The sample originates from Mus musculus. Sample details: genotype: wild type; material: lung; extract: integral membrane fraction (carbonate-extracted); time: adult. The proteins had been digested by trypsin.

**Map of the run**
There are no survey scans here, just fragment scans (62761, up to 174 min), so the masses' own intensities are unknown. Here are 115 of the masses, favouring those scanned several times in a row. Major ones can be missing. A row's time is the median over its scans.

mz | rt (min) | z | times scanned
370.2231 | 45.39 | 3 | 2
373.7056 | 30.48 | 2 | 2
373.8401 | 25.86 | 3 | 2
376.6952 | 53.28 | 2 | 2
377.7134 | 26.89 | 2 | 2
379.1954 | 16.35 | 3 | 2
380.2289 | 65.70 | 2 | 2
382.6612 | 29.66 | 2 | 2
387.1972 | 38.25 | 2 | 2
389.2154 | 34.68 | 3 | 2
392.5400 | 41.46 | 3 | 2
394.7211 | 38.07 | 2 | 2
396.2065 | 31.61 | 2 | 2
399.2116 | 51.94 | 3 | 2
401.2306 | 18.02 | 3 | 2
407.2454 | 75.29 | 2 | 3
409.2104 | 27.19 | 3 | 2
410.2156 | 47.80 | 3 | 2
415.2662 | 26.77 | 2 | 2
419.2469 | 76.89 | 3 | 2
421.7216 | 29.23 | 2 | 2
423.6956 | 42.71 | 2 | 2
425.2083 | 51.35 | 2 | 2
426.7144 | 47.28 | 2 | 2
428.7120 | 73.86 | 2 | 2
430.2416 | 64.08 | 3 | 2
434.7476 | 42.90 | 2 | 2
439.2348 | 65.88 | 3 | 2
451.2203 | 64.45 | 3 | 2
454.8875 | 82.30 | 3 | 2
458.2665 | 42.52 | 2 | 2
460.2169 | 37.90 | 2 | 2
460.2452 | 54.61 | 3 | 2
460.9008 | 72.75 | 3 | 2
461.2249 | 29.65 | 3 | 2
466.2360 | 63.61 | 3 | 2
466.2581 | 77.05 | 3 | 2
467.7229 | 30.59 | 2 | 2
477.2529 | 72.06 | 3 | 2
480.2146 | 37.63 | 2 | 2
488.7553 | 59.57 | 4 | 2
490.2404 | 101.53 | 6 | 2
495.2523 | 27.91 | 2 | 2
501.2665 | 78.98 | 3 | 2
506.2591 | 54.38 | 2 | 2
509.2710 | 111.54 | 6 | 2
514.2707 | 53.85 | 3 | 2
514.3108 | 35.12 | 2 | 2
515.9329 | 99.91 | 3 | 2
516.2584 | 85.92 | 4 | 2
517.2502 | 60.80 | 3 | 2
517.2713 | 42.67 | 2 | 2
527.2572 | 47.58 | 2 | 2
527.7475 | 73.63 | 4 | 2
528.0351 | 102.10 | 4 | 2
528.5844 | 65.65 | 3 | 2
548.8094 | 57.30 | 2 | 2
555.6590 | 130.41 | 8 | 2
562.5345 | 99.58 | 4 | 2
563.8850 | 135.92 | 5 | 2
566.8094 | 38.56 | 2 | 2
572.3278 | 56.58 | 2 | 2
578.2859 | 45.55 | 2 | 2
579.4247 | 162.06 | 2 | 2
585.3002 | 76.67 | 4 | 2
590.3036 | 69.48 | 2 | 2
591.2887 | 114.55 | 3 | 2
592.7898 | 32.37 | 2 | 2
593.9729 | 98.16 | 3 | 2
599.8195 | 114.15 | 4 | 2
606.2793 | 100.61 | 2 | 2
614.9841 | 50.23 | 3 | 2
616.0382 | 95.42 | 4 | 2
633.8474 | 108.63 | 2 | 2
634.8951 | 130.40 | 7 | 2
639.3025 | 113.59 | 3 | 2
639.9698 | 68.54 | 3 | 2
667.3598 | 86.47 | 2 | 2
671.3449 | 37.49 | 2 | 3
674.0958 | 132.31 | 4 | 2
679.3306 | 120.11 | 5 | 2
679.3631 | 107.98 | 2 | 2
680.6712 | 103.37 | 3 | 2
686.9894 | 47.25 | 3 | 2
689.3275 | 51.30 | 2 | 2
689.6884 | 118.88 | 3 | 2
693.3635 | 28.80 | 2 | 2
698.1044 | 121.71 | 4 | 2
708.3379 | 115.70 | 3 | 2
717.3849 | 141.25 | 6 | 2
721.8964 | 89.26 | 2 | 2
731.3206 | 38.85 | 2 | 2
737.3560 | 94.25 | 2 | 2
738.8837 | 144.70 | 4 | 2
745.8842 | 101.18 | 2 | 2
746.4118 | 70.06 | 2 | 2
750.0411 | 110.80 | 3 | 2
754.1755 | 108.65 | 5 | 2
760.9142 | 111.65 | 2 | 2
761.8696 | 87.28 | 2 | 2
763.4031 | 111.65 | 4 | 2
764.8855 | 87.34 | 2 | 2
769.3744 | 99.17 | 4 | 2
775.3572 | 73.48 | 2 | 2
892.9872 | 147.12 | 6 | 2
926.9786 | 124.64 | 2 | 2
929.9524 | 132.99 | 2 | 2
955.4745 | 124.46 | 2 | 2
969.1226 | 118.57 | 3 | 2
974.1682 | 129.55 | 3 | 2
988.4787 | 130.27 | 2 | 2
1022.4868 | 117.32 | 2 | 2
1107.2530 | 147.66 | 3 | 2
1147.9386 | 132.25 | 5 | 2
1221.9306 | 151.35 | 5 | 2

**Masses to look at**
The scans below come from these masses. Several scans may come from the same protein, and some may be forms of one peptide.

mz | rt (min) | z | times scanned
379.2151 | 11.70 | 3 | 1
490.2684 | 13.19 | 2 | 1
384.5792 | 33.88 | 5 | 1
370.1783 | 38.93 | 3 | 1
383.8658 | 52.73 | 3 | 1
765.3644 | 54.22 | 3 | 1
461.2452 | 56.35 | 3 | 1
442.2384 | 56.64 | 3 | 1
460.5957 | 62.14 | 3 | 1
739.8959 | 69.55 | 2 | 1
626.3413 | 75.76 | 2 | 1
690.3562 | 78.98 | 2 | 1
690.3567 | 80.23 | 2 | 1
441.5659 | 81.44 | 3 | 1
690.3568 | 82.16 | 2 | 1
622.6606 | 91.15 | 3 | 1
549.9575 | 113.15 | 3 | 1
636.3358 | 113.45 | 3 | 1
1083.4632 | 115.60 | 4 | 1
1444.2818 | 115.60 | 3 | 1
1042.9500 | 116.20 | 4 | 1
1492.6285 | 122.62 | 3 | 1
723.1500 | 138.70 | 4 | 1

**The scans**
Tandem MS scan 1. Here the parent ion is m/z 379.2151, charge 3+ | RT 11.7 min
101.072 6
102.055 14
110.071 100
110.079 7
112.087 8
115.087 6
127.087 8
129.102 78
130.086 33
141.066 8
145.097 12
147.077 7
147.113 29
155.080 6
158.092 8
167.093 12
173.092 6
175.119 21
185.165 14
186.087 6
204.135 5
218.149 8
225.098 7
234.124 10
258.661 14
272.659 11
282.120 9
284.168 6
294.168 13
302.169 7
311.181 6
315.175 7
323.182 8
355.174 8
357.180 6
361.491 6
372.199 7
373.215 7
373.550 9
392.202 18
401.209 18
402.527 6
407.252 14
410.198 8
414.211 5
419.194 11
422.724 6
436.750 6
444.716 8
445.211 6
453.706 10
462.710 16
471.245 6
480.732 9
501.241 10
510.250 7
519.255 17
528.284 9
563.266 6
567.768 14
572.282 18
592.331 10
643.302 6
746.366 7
Best hit: RHLHTSSVAK
Estimated confidence: high, 99%
Assigned peaks:
110.071: immonium H
112.087: immonium R-NH3
129.102: y1-H2O
130.086: y1-NH3
147.113: y1
218.149: y2
272.659: b4++
294.168: b2
323.182: b5++
373.215: parent-H2O+++
373.550: parent-H2O+++ M+1
401.209: b7-H2O++
407.252: b3
592.331: y6

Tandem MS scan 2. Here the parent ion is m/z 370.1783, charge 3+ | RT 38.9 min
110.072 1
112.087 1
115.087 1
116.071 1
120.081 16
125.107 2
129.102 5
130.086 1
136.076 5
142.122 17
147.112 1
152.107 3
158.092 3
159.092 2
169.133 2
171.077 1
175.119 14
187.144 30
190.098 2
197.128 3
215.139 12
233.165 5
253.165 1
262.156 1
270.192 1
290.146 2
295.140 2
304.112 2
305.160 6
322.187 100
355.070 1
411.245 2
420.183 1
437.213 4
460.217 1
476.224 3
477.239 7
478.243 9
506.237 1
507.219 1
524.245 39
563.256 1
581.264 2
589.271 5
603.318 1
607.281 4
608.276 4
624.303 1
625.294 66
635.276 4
Best hit: LRM[+15.9949]ESWDR
Estimated confidence: fairly high, 90%
Assigned peaks:
112.087: immonium R-NH3
158.092: y1-NH3
159.092: immonium W
175.119: y1
253.165: b2-NH3
270.192: b2
290.146: y2
476.224: y3
563.256: y4

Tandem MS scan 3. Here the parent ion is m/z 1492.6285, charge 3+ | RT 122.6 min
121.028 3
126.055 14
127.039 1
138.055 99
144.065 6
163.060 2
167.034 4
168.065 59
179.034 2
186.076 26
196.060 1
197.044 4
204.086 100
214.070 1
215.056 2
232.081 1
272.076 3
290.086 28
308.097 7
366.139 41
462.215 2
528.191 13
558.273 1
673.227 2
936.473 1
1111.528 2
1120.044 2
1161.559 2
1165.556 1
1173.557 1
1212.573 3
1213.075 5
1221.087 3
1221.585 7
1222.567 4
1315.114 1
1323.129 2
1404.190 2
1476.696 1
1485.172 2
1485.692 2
Best hit: no reliable match

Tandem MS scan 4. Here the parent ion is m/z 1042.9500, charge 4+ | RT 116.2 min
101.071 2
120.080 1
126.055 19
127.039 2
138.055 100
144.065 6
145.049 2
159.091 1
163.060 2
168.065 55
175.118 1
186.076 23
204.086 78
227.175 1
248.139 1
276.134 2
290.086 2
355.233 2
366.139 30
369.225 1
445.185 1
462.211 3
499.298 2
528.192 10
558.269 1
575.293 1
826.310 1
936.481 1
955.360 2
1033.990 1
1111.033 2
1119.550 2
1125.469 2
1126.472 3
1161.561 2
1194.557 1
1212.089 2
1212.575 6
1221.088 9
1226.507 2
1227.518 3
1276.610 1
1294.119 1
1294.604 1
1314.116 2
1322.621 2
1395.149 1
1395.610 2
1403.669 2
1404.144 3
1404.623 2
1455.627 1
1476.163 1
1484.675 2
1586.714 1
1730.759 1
Best hit: none found

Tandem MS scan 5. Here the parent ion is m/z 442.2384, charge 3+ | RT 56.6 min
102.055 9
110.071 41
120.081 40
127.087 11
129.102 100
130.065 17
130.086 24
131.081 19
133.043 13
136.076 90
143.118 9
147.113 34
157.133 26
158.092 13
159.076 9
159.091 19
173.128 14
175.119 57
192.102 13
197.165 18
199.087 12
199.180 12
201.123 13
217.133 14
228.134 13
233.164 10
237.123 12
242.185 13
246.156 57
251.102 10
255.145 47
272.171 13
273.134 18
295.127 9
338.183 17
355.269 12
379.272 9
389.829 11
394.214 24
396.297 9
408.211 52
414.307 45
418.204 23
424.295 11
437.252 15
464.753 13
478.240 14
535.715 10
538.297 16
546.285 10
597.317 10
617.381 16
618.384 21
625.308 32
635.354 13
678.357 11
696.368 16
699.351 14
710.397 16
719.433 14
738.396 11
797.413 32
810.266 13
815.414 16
Best hit: NWVKTGTTVYR
Estimated confidence: high, 99%
Assigned peaks:
136.076: immonium Y
158.092: y1-NH3
159.091: immonium W
175.119: y1
273.134: a2
338.183: y2
394.214: b7++
437.252: y3
538.297: y4
597.317: y10-NH3++
678.357: y6-H2O
696.368: y6
797.413: y7

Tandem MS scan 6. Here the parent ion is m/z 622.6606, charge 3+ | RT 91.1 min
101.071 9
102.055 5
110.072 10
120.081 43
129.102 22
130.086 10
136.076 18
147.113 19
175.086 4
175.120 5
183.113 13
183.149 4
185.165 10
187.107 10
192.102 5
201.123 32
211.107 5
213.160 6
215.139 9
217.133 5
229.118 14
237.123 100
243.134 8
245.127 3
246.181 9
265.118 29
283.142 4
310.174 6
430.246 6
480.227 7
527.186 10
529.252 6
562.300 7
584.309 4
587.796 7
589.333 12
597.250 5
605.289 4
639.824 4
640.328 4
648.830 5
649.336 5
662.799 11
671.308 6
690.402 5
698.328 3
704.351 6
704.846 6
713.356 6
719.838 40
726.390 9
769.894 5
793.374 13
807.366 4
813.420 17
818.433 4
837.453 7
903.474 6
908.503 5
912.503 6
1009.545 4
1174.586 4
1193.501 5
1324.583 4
Best hit: EVVLEEGTTAFKNW[+15.9949]VK
Estimated confidence: medium, 75%
Assigned peaks:
102.055: a1
120.081: immonium F
129.102: y1-H2O
130.086: y1-NH3
147.113: y1
201.123: a2
211.107: b2-H2O
229.118: b2
246.181: y2
310.174: b3-H2O
430.246: y3-H2O
562.300: y4
584.309: y10++
639.824: y11-H2O++
640.328: y11-NH3++
648.830: y11++
649.336: y11++ M+1
690.402: y5
704.351: y12-H2O++
704.846: y12-NH3++
713.356: y12++
769.894: y13++
837.453: y6
908.503: y7
1009.545: y8

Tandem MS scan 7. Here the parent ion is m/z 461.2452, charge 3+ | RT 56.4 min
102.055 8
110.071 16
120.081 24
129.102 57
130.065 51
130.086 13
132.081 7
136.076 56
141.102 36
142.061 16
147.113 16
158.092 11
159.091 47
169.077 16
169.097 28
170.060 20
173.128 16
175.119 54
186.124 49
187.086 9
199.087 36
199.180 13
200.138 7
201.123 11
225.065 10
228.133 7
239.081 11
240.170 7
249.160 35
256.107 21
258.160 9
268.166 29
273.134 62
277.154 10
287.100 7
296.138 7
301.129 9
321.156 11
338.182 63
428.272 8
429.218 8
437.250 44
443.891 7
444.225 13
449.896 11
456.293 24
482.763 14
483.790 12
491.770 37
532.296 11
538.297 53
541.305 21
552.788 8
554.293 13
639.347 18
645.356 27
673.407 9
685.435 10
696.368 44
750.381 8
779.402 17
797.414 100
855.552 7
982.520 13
Relative to scan 5, the neutral mass is about 57.02 Da heavier. The peaks in common include that scan's y1, y2, y3, y4, y6 and y7.
Best hit: NWVK[+57.0215]TGTTVYR
Estimated confidence: fairly high, 90%
Assigned peaks:
136.076: immonium Y
158.092: y1-NH3
159.091: immonium W
173.128: internal-TV-CO
175.119: y1
201.123: internal-TV
273.134: a2
301.129: b2
321.156: y2-NH3
338.182: y2
437.250: y3
482.763: y8-H2O++
491.770: y8++
532.296: y9-H2O++
538.297: y4
541.305: y9++
639.347: y5
696.368: y6
779.402: y7-H2O
797.414: y7

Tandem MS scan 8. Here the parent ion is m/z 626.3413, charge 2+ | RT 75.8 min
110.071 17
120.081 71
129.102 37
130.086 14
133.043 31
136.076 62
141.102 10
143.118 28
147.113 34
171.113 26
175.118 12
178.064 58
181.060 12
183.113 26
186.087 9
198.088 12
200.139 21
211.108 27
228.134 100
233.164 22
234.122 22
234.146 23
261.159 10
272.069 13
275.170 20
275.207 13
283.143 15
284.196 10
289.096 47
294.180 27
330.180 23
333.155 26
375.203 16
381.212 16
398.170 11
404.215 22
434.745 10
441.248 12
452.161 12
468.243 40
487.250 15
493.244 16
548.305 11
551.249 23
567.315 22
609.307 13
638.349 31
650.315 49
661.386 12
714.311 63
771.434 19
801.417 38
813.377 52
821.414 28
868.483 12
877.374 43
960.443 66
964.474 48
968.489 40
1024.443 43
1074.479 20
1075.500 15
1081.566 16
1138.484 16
Best hit: AVIFC[+57.0215]LSADKK
Estimated confidence: high, 99%
Assigned peaks:
120.081: immonium F
129.102: y1-H2O
130.086: y1-NH3
133.043: immonium C(cam)
143.118: a2
147.113: y1
171.113: b2
275.207: y2
284.196: b3
548.305: y5
661.386: y6
821.414: y7
968.489: y8
1081.566: y9
Probably mixed in: INFYYM[+15.9949]EGAK [z=2] - b2 228.134, y3 275.170, b3 375.203, y4 404.215, y5 551.249, y6 714.311, y7 877.374, y8 1024.443, y9 1138.484

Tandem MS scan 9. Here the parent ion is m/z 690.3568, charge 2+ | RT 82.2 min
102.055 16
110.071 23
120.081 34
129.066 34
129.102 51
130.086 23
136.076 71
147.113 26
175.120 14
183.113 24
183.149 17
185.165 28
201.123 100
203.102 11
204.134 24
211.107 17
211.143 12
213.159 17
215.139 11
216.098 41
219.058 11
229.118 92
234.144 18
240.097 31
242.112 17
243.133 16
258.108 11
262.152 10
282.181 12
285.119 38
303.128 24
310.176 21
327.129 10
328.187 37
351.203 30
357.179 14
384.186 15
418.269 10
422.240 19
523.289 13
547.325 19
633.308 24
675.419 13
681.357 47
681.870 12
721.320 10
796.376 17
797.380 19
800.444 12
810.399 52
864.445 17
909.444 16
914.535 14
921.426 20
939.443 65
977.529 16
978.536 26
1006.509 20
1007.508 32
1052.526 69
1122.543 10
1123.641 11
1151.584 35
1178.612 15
Best hit: no confident match

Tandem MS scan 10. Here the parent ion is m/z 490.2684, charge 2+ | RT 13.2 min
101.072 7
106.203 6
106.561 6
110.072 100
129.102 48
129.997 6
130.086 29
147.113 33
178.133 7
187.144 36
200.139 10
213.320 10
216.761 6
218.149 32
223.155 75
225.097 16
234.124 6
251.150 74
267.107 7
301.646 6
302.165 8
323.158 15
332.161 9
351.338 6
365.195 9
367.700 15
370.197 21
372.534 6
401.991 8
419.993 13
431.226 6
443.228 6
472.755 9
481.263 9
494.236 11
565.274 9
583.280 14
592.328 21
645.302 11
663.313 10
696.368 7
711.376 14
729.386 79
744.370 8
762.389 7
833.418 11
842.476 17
Relative to scan 1, this peptide measures about 156.10 Da lighter. Recurring here: scan 1's y1, y2 and y6. Shifted by that mass: scan 1's b3 to 251.150 (b2 here).
Best hit: HLHTSSVAK
Estimated confidence: high, 99%
Assigned peaks:
110.072: immonium H
129.102: y1-H2O
130.086: y1-NH3
147.113: y1
200.139: y2-H2O
218.149: y2
223.155: a2
251.150: b2
323.158: b6-H2O++
332.161: b6++
365.195: y7++
370.197: b3-H2O
481.263: parent-H2O++
592.328: y6
645.302: b6-H2O
663.313: b6
711.376: y7-H2O
729.386: y7
744.370: b7-H2O
762.389: b7
833.418: b8
842.476: y8

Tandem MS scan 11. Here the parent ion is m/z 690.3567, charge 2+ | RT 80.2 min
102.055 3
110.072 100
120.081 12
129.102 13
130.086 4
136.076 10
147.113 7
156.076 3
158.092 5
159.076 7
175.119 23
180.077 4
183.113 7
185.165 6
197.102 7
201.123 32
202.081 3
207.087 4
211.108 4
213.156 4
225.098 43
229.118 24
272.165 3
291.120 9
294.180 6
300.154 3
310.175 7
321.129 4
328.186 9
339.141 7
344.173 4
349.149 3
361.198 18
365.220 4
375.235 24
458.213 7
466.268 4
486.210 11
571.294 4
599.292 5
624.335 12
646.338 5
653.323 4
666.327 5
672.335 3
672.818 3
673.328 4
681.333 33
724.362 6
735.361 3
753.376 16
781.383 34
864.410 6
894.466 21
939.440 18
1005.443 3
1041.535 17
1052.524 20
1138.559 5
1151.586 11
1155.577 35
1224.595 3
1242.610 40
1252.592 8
Best hit: EVVLE[+57.0215]EGTTAFK
Estimated confidence: medium, 75%
Assigned peaks:
102.055: a1
120.081: immonium F
129.102: y1-H2O
130.086: y1-NH3
147.113: y1
201.123: a2
211.108: b2-H2O
229.118: b2
294.180: y2
310.175: b3-H2O
328.186: b3
365.220: y3
466.268: y4
624.335: y6
735.361: y7-H2O
753.376: y7
939.440: y8
1052.524: y9
1151.586: y10

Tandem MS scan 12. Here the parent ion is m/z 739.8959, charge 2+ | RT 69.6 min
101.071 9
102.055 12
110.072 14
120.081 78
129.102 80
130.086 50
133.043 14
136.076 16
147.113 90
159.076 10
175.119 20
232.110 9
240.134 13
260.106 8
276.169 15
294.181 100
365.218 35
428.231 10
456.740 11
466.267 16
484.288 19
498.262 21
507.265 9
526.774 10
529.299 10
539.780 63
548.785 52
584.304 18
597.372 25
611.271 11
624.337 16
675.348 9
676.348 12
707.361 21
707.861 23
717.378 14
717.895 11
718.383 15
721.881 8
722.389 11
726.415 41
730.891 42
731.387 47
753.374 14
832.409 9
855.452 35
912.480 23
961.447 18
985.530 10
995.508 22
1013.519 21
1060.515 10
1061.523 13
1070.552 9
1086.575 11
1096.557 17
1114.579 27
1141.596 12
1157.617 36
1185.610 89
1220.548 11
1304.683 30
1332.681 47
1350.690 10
Best hit: REVVLEEGTTAFK
Estimated confidence: high, 99%
Assigned peaks:
102.055: immonium E
120.081: immonium F
129.102: y1-H2O
130.086: y1-NH3
147.113: y1
159.076: internal-GT
276.169: y2-H2O
294.181: y2
365.218: y3
428.231: b7++
456.740: b8++
466.267: y4
484.288: b4
498.262: y9++
507.265: b9++
548.785: b10-H2O++
584.304: b11-H2O++
597.372: b5
624.337: y6
726.415: b6
730.891: parent-H2O++
731.387: parent-NH3++
753.374: y7
855.452: b7
912.480: b8
985.530: a9
995.508: y9
1013.519: b9
1086.575: a10
1096.557: b10-H2O
1114.579: b10
1157.617: a11
1185.610: b11
1304.683: y12-H2O
1332.681: b12

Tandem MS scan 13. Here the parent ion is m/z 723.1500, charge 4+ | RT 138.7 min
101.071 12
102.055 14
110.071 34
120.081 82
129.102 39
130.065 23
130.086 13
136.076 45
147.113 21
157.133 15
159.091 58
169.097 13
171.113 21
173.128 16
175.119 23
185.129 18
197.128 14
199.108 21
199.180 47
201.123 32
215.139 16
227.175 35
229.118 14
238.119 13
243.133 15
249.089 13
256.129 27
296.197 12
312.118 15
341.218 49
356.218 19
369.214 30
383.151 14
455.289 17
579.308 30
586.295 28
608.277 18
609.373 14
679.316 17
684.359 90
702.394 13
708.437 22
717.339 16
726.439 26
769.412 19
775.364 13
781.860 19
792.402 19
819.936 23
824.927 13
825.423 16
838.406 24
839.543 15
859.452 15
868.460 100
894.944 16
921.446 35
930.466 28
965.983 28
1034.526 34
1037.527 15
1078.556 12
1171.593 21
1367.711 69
Best hit: LLEVVTAISDIPTGIPVHLELASMTNR
Estimated confidence: high, 99%
Assigned peaks:
102.055: immonium E
110.071: immonium H
157.133: internal-AI-CO
171.113: internal-GI
173.128: internal-VT-CO
175.119: y1
185.129: internal-AI
197.128: internal-PV
199.108: internal-PT
199.180: a2
201.123: internal-VT
215.139: internal-LE-CO
227.175: b2
229.118: internal-EV
238.119: internal-PTG-H2O
243.133: internal-LE
256.129: internal-PTG
356.218: b3
369.214: internal-IPTG
455.289: b4
579.308: y16+++
586.295: y10++
608.277: y5
679.316: y6
684.359: y12++
726.439: b7
769.412: y14++
792.402: y7
819.936: y15++
859.452: y16-H2O++
868.460: y16++
921.446: y8
1034.526: y9
1171.593: y10
1367.711: y12

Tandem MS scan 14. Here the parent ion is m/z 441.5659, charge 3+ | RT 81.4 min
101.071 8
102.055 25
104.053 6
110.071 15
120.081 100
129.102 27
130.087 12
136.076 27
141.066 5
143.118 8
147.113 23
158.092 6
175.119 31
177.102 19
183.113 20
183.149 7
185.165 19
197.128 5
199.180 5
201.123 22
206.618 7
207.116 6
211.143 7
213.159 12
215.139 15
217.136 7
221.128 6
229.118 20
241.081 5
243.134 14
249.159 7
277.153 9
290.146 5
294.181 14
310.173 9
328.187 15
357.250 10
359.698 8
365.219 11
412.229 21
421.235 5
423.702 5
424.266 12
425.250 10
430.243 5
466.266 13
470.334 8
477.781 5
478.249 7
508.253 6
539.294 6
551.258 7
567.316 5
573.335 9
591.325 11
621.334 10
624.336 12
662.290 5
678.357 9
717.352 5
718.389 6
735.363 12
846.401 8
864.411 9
Compared with scan 12, this peptide measures about 156.10 Da lighter. The peaks in common include scan 12's y1, y2, y3, y4 and y6. Moved by the same mass: scan 12's b4 to 328.187 (b3 here).
Best hit: EVVLEEGTTAFK
Estimated confidence: high, 99%
Assigned peaks:
102.055: a1
120.081: immonium F
129.102: y1-H2O
130.087: y1-NH3
147.113: y1
183.113: y3++
185.165: internal-VL-CO
201.123: a2
213.159: internal-VL
215.139: internal-LE-CO
229.118: b2
243.134: internal-LE
277.153: y2-NH3
294.181: y2
310.173: b3-H2O
328.187: b3
365.219: y3
466.266: y4
567.316: y5
624.336: y6
735.363: y7-H2O
864.411: y8-H2O

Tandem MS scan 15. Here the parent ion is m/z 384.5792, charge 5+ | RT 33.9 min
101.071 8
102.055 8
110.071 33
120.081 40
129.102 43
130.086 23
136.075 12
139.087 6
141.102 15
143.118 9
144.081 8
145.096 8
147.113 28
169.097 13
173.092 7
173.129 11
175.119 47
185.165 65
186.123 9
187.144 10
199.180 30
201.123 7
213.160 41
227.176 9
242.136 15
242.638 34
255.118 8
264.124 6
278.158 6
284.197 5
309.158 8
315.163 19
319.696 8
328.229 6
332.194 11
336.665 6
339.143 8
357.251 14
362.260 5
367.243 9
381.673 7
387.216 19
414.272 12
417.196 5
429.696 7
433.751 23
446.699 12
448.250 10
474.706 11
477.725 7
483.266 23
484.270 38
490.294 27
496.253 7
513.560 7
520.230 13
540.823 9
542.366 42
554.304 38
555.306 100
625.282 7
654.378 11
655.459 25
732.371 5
Best hit: unassigned

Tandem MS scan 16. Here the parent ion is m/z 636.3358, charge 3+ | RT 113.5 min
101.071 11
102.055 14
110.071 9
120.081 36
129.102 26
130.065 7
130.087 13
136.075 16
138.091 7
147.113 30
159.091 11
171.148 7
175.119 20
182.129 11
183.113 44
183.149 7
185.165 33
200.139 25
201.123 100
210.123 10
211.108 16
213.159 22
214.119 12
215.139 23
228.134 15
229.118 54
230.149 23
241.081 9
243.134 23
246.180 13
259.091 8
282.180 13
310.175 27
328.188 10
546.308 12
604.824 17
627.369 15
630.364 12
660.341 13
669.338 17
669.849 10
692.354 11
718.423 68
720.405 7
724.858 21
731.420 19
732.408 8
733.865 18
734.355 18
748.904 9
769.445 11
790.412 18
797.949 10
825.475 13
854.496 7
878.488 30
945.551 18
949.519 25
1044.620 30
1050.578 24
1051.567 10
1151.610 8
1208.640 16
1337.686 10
Against scan 14, the neutral mass is about 584.31 Da heavier. Recurring here: that scan's b2, b3 and y1. Shifted by that mass: that scan's y2 to 878.488 (y6 here), y3 to 949.519 (y7 here), y4 to 1050.578 (y8 here), y5 to 1151.610 (y9 here), y6 to 1208.640 (y10 here).
Best hit: EVVLEEGTTAFK[+57.0215]NWVK
Estimated confidence: fairly high, 90%
Assigned peaks:
102.055: a1
120.081: immonium F
129.102: y1-H2O
130.087: y1-NH3
147.113: y1
159.091: immonium W
185.165: internal-VL-CO
201.123: a2
211.108: b2-H2O
213.159: internal-VL
215.139: internal-LE-CO
229.118: b2
241.081: internal-EE-H2O
243.134: internal-LE
246.180: y2
259.091: internal-EE
310.175: b3-H2O
328.188: b3
546.308: y4
604.824: y10++
660.341: y11-H2O++
669.338: y11++
724.858: y12-H2O++
731.420: y5
733.865: y12++
790.412: y13++
878.488: y6
949.519: y7
1050.578: y8
1151.610: y9
1208.640: y10
1337.686: y11

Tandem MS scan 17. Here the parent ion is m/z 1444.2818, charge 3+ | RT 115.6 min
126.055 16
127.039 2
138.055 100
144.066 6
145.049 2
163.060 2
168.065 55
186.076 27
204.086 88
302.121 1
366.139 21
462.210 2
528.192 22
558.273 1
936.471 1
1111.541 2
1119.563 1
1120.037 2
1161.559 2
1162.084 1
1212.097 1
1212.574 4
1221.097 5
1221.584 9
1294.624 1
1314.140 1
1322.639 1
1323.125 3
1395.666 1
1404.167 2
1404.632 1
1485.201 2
Best hit: unknown

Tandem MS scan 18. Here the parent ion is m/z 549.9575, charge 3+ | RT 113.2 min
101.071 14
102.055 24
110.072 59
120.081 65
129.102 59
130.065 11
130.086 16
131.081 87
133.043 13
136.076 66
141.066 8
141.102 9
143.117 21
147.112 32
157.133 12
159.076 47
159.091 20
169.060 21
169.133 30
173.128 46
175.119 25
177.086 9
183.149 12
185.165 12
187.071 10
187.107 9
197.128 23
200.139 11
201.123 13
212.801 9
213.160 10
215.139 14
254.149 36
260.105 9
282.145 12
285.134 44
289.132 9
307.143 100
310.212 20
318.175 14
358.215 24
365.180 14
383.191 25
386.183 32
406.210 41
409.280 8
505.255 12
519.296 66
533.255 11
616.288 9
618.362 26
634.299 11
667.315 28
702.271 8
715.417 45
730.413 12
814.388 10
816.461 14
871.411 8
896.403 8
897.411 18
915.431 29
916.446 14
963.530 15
Best hit: EGITFHFTPVLVC[+57.0215]K
Estimated confidence: high, 99%
Assigned peaks:
102.055: a1
110.072: immonium H
120.081: immonium F
129.102: y1-H2O
130.086: y1-NH3
133.043: immonium C(cam)
147.112: y1
159.076: a2
169.060: b2-H2O
169.133: internal-PV-CO
185.165: internal-VL-CO
187.071: b2
197.128: internal-PV
213.160: internal-VL
215.139: internal-IT
260.105: internal-VC[+57.0215]
282.145: b3-H2O
285.134: internal-FH
289.132: y2-H2O
307.143: y2
310.212: internal-PVL
358.215: y6++
383.191: b4-H2O
386.183: internal-TFH
406.210: y3
409.280: internal-PVLV
519.296: y4
618.362: y5
667.315: b6-H2O
715.417: y6
814.388: b7-H2O
816.461: y7
915.431: b8-H2O
963.530: y8

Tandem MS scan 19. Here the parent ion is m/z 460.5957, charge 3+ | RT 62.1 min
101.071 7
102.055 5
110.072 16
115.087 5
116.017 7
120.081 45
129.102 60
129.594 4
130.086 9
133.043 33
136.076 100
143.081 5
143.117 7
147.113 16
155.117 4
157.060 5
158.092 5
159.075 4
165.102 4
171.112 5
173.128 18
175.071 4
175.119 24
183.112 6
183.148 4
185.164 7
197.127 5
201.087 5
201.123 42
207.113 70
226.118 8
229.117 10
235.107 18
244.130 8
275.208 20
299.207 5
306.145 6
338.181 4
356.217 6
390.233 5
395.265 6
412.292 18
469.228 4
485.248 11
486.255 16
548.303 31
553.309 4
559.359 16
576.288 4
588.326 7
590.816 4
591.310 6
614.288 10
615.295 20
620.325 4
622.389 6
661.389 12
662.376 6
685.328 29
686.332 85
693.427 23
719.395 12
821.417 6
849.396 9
Relative to scan 8, this peptide measures about 128.10 Da heavier. The peaks in common include scan 8's y1, y2, y5, y6 and y7. Moved by the same mass: scan 8's b2 to 299.207 (b3 here), b3 to 412.292 (b4 here).
Best hit: KAVIFC[+57.0215]LSADKK
Estimated confidence: high, 99%
Assigned peaks:
120.081: immonium F
129.102: y1-H2O
129.594: y2-NH3++
130.086: y1-NH3
133.043: immonium C(cam)
147.113: y1
183.112: b2-NH3
275.208: y2
299.207: b3
390.233: y3
395.265: b4-NH3
412.292: b4
548.303: y5
559.359: b5
661.389: y6
719.395: b6
821.417: y7

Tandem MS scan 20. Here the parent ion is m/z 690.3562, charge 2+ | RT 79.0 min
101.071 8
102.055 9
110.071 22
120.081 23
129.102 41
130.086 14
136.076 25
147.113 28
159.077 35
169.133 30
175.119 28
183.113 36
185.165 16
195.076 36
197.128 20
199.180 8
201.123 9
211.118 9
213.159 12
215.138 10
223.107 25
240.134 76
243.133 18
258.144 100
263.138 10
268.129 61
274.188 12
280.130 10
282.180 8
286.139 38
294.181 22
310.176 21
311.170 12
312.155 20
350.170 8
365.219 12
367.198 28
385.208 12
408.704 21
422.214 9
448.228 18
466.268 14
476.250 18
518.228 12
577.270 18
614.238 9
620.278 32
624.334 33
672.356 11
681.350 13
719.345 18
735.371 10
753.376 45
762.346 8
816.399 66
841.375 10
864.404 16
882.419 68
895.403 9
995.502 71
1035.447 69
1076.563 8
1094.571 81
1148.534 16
Best hit: E[+57.0215]VVLEEGTTAFK
Estimated confidence: low, 45%
Close rivals: [+57.0215]-EVVLEEGTTAFK (very low, 25%)
The peaks do not settle the modification site.
Assigned peaks (top candidate):
102.055: immonium E
120.081: immonium F
129.102: y1-H2O
130.086: y1-NH3
147.113: y1
159.077: a1
185.165: internal-VL-CO
213.159: internal-VL
215.138: internal-LE-CO
243.133: internal-LE
258.144: a2
268.129: b2-H2O
286.139: b2
294.181: y2
365.219: y3
367.198: b3-H2O
385.208: b3
466.268: y4
624.334: y6
681.350: parent-H2O++
735.371: y7-H2O
753.376: y7
864.404: y8-H2O
882.419: y8
995.502: y9
1076.563: y10-H2O
1094.571: y10

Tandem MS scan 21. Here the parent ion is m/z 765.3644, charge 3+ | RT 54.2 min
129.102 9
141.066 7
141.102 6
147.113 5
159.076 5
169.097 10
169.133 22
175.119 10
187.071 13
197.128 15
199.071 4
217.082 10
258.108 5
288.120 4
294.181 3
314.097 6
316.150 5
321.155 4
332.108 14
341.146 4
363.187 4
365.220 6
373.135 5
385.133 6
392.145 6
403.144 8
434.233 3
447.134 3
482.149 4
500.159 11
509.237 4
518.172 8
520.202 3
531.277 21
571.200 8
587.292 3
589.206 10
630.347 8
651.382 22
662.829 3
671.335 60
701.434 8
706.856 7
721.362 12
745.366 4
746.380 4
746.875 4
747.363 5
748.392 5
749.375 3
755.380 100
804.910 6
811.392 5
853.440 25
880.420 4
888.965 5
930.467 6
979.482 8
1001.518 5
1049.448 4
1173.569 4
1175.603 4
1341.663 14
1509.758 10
Best hit: ADTDDAPVPAPAGDQKDVPASEK
Estimated confidence: high, 99%
Assigned peaks:
129.102: y1-H2O
141.102: internal-AP-CO
147.113: y1
159.076: a2
169.097: internal-AP
169.133: internal-PV-CO
187.071: b2
197.128: internal-PV
199.071: internal-DT-H2O
217.082: internal-DT
288.120: b3
294.181: internal-PVP
314.097: internal-DTD-H2O
332.108: internal-DTD
341.146: internal-PAGD
363.187: y3
365.220: internal-APVP
385.133: b4-H2O
403.144: b4
447.134: internal-DTDD
500.159: b5-H2O
509.237: internal-PAPAGD
518.172: b5
531.277: y5
571.200: b6-H2O
587.292: y11++
589.206: b6
630.347: y6
662.829: y13-NH3++
671.335: y13++
706.856: y14++
745.366: y7
746.380: y15-H2O++
746.875: y15-NH3++
755.380: y15++
804.910: y16++
853.440: y17++
888.965: y18++
1001.518: y9
1173.569: y11
1341.663: y13
1509.758: y15

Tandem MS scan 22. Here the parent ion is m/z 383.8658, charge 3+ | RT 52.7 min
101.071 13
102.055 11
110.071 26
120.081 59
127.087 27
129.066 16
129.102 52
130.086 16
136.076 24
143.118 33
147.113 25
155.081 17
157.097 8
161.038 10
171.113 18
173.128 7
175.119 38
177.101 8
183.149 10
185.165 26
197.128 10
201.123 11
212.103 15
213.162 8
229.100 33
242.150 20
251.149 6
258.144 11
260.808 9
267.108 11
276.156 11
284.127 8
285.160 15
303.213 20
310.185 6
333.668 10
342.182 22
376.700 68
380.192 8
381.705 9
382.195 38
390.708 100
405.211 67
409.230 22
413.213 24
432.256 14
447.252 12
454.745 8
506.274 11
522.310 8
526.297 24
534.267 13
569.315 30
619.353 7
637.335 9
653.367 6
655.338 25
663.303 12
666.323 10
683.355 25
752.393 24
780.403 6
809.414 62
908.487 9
Best hit: no confident match
Some peaks fit a peptide that may have been co-isolated: AGLVGPELHEK [z=3] - b2 129.066, y1 147.113, b3 242.150, y2 276.156, y3 413.213, y4 526.297, y5 655.338, y6 752.393, y7 809.414, y8 908.487

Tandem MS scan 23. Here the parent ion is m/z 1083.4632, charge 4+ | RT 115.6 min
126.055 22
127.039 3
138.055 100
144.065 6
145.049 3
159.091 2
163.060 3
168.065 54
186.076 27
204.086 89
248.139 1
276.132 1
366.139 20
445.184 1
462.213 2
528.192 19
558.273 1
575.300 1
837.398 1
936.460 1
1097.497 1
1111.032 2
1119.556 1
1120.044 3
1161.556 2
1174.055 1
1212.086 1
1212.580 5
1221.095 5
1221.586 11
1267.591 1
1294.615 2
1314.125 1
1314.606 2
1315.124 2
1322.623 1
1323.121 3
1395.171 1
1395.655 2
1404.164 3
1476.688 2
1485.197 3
Best hit: QFWIFDVQNPDDVAKNSSK, glycosylated (about 2093 Da of glycan, composition uncertain)
Estimated confidence: fairly high, 90%
Assigned peaks:
138.055: oxonium HexNAc fragment
144.065: oxonium HexNAc fragment
159.091: immonium W
168.065: oxonium HexNAc-2H2O
186.076: oxonium HexNAc-H2O
204.086: oxonium HexNAc
248.139: a2
276.132: b2
366.139: oxonium HexHexNAc
445.184: b3-NH3
462.213: b3
528.192: oxonium Hex2HexNAc
558.273: b4-NH3
575.300: b4
837.398: b6
936.460: b7
1119.556: Y0++
1161.556: b9-NH3
1221.095: Y1++
1322.623: Y2++
1323.121: Y2++ M+1
1395.655: Y2+Fuc++

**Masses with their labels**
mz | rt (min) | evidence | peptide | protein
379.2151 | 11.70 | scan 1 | RHLHTSSVAK | Tnfrsf14
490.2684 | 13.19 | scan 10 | HLHTSSVAK | Tnfrsf14
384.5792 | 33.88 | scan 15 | not assigned | -
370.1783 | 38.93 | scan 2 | LRM[+15.9949]ESWDR | Ndufb9
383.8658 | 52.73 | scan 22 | not assigned | -
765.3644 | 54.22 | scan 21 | ADTDDAPVPAPAGDQKDVPASEK | Nucb1
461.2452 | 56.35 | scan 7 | NWVK[+57.0215]TGTTVYR | Cd36
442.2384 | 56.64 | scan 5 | NWVKTGTTVYR | Cd36
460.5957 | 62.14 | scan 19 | KAVIFC[+57.0215]LSADKK | Dstn
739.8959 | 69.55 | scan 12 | REVVLEEGTTAFK | Cd36
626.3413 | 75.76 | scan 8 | AVIFC[+57.0215]LSADKK | Dstn
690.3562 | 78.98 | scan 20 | E[+57.0215]VVLEEGTTAFK (only a guess) | Cd36, if the peptide is right
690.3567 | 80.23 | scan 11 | EVVLE[+57.0215]EGTTAFK (uncertain) | Cd36, if the peptide is right
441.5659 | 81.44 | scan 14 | EVVLEEGTTAFK | Cd36
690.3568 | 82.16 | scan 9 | not assigned | -
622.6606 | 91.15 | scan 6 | EVVLEEGTTAFKNW[+15.9949]VK (uncertain) | Cd36, if the peptide is right
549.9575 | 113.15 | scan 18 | EGITFHFTPVLVC[+57.0215]K | Adpgk
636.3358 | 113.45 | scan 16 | EVVLEEGTTAFK[+57.0215]NWVK | Cd36
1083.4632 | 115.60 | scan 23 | QFWIFDVQNPDDVAKNSSK plus an N-glycan near 2093 Da; its composition is open | Cd36
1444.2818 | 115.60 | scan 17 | not assigned | -
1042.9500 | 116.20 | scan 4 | not assigned | -
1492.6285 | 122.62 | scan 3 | not assigned | -
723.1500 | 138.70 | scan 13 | LLEVVTAISDIPTGIPVHLELASMTNR | Adpgk

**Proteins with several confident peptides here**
- Scans 1 and 10: 2 peptides of Tumor necrosis factor receptor superfamily member 14 (Tnfrsf14, Q80WM9). These scans cover residues 234-243 of its 275 residues.
- Scans 5, 7, 12, 14, 16 and 23: 5 peptides of Platelet glycoprotein 4 (Cd36, Q08857). These scans cover residues 40-82 of its 472 residues. Scans 6, 11 and 20 may belong here too.
- Scans 8 and 19: 2 peptides of Destrin (Dstn, Q9R0P5). These scans cover residues 34-45 of its 165 residues.
- Scans 13 and 18: 2 peptides of ADP-dependent glucokinase (Adpgk, Q8VDL4). These scans cover residues 278-304 and 458-471 of its 496 residues.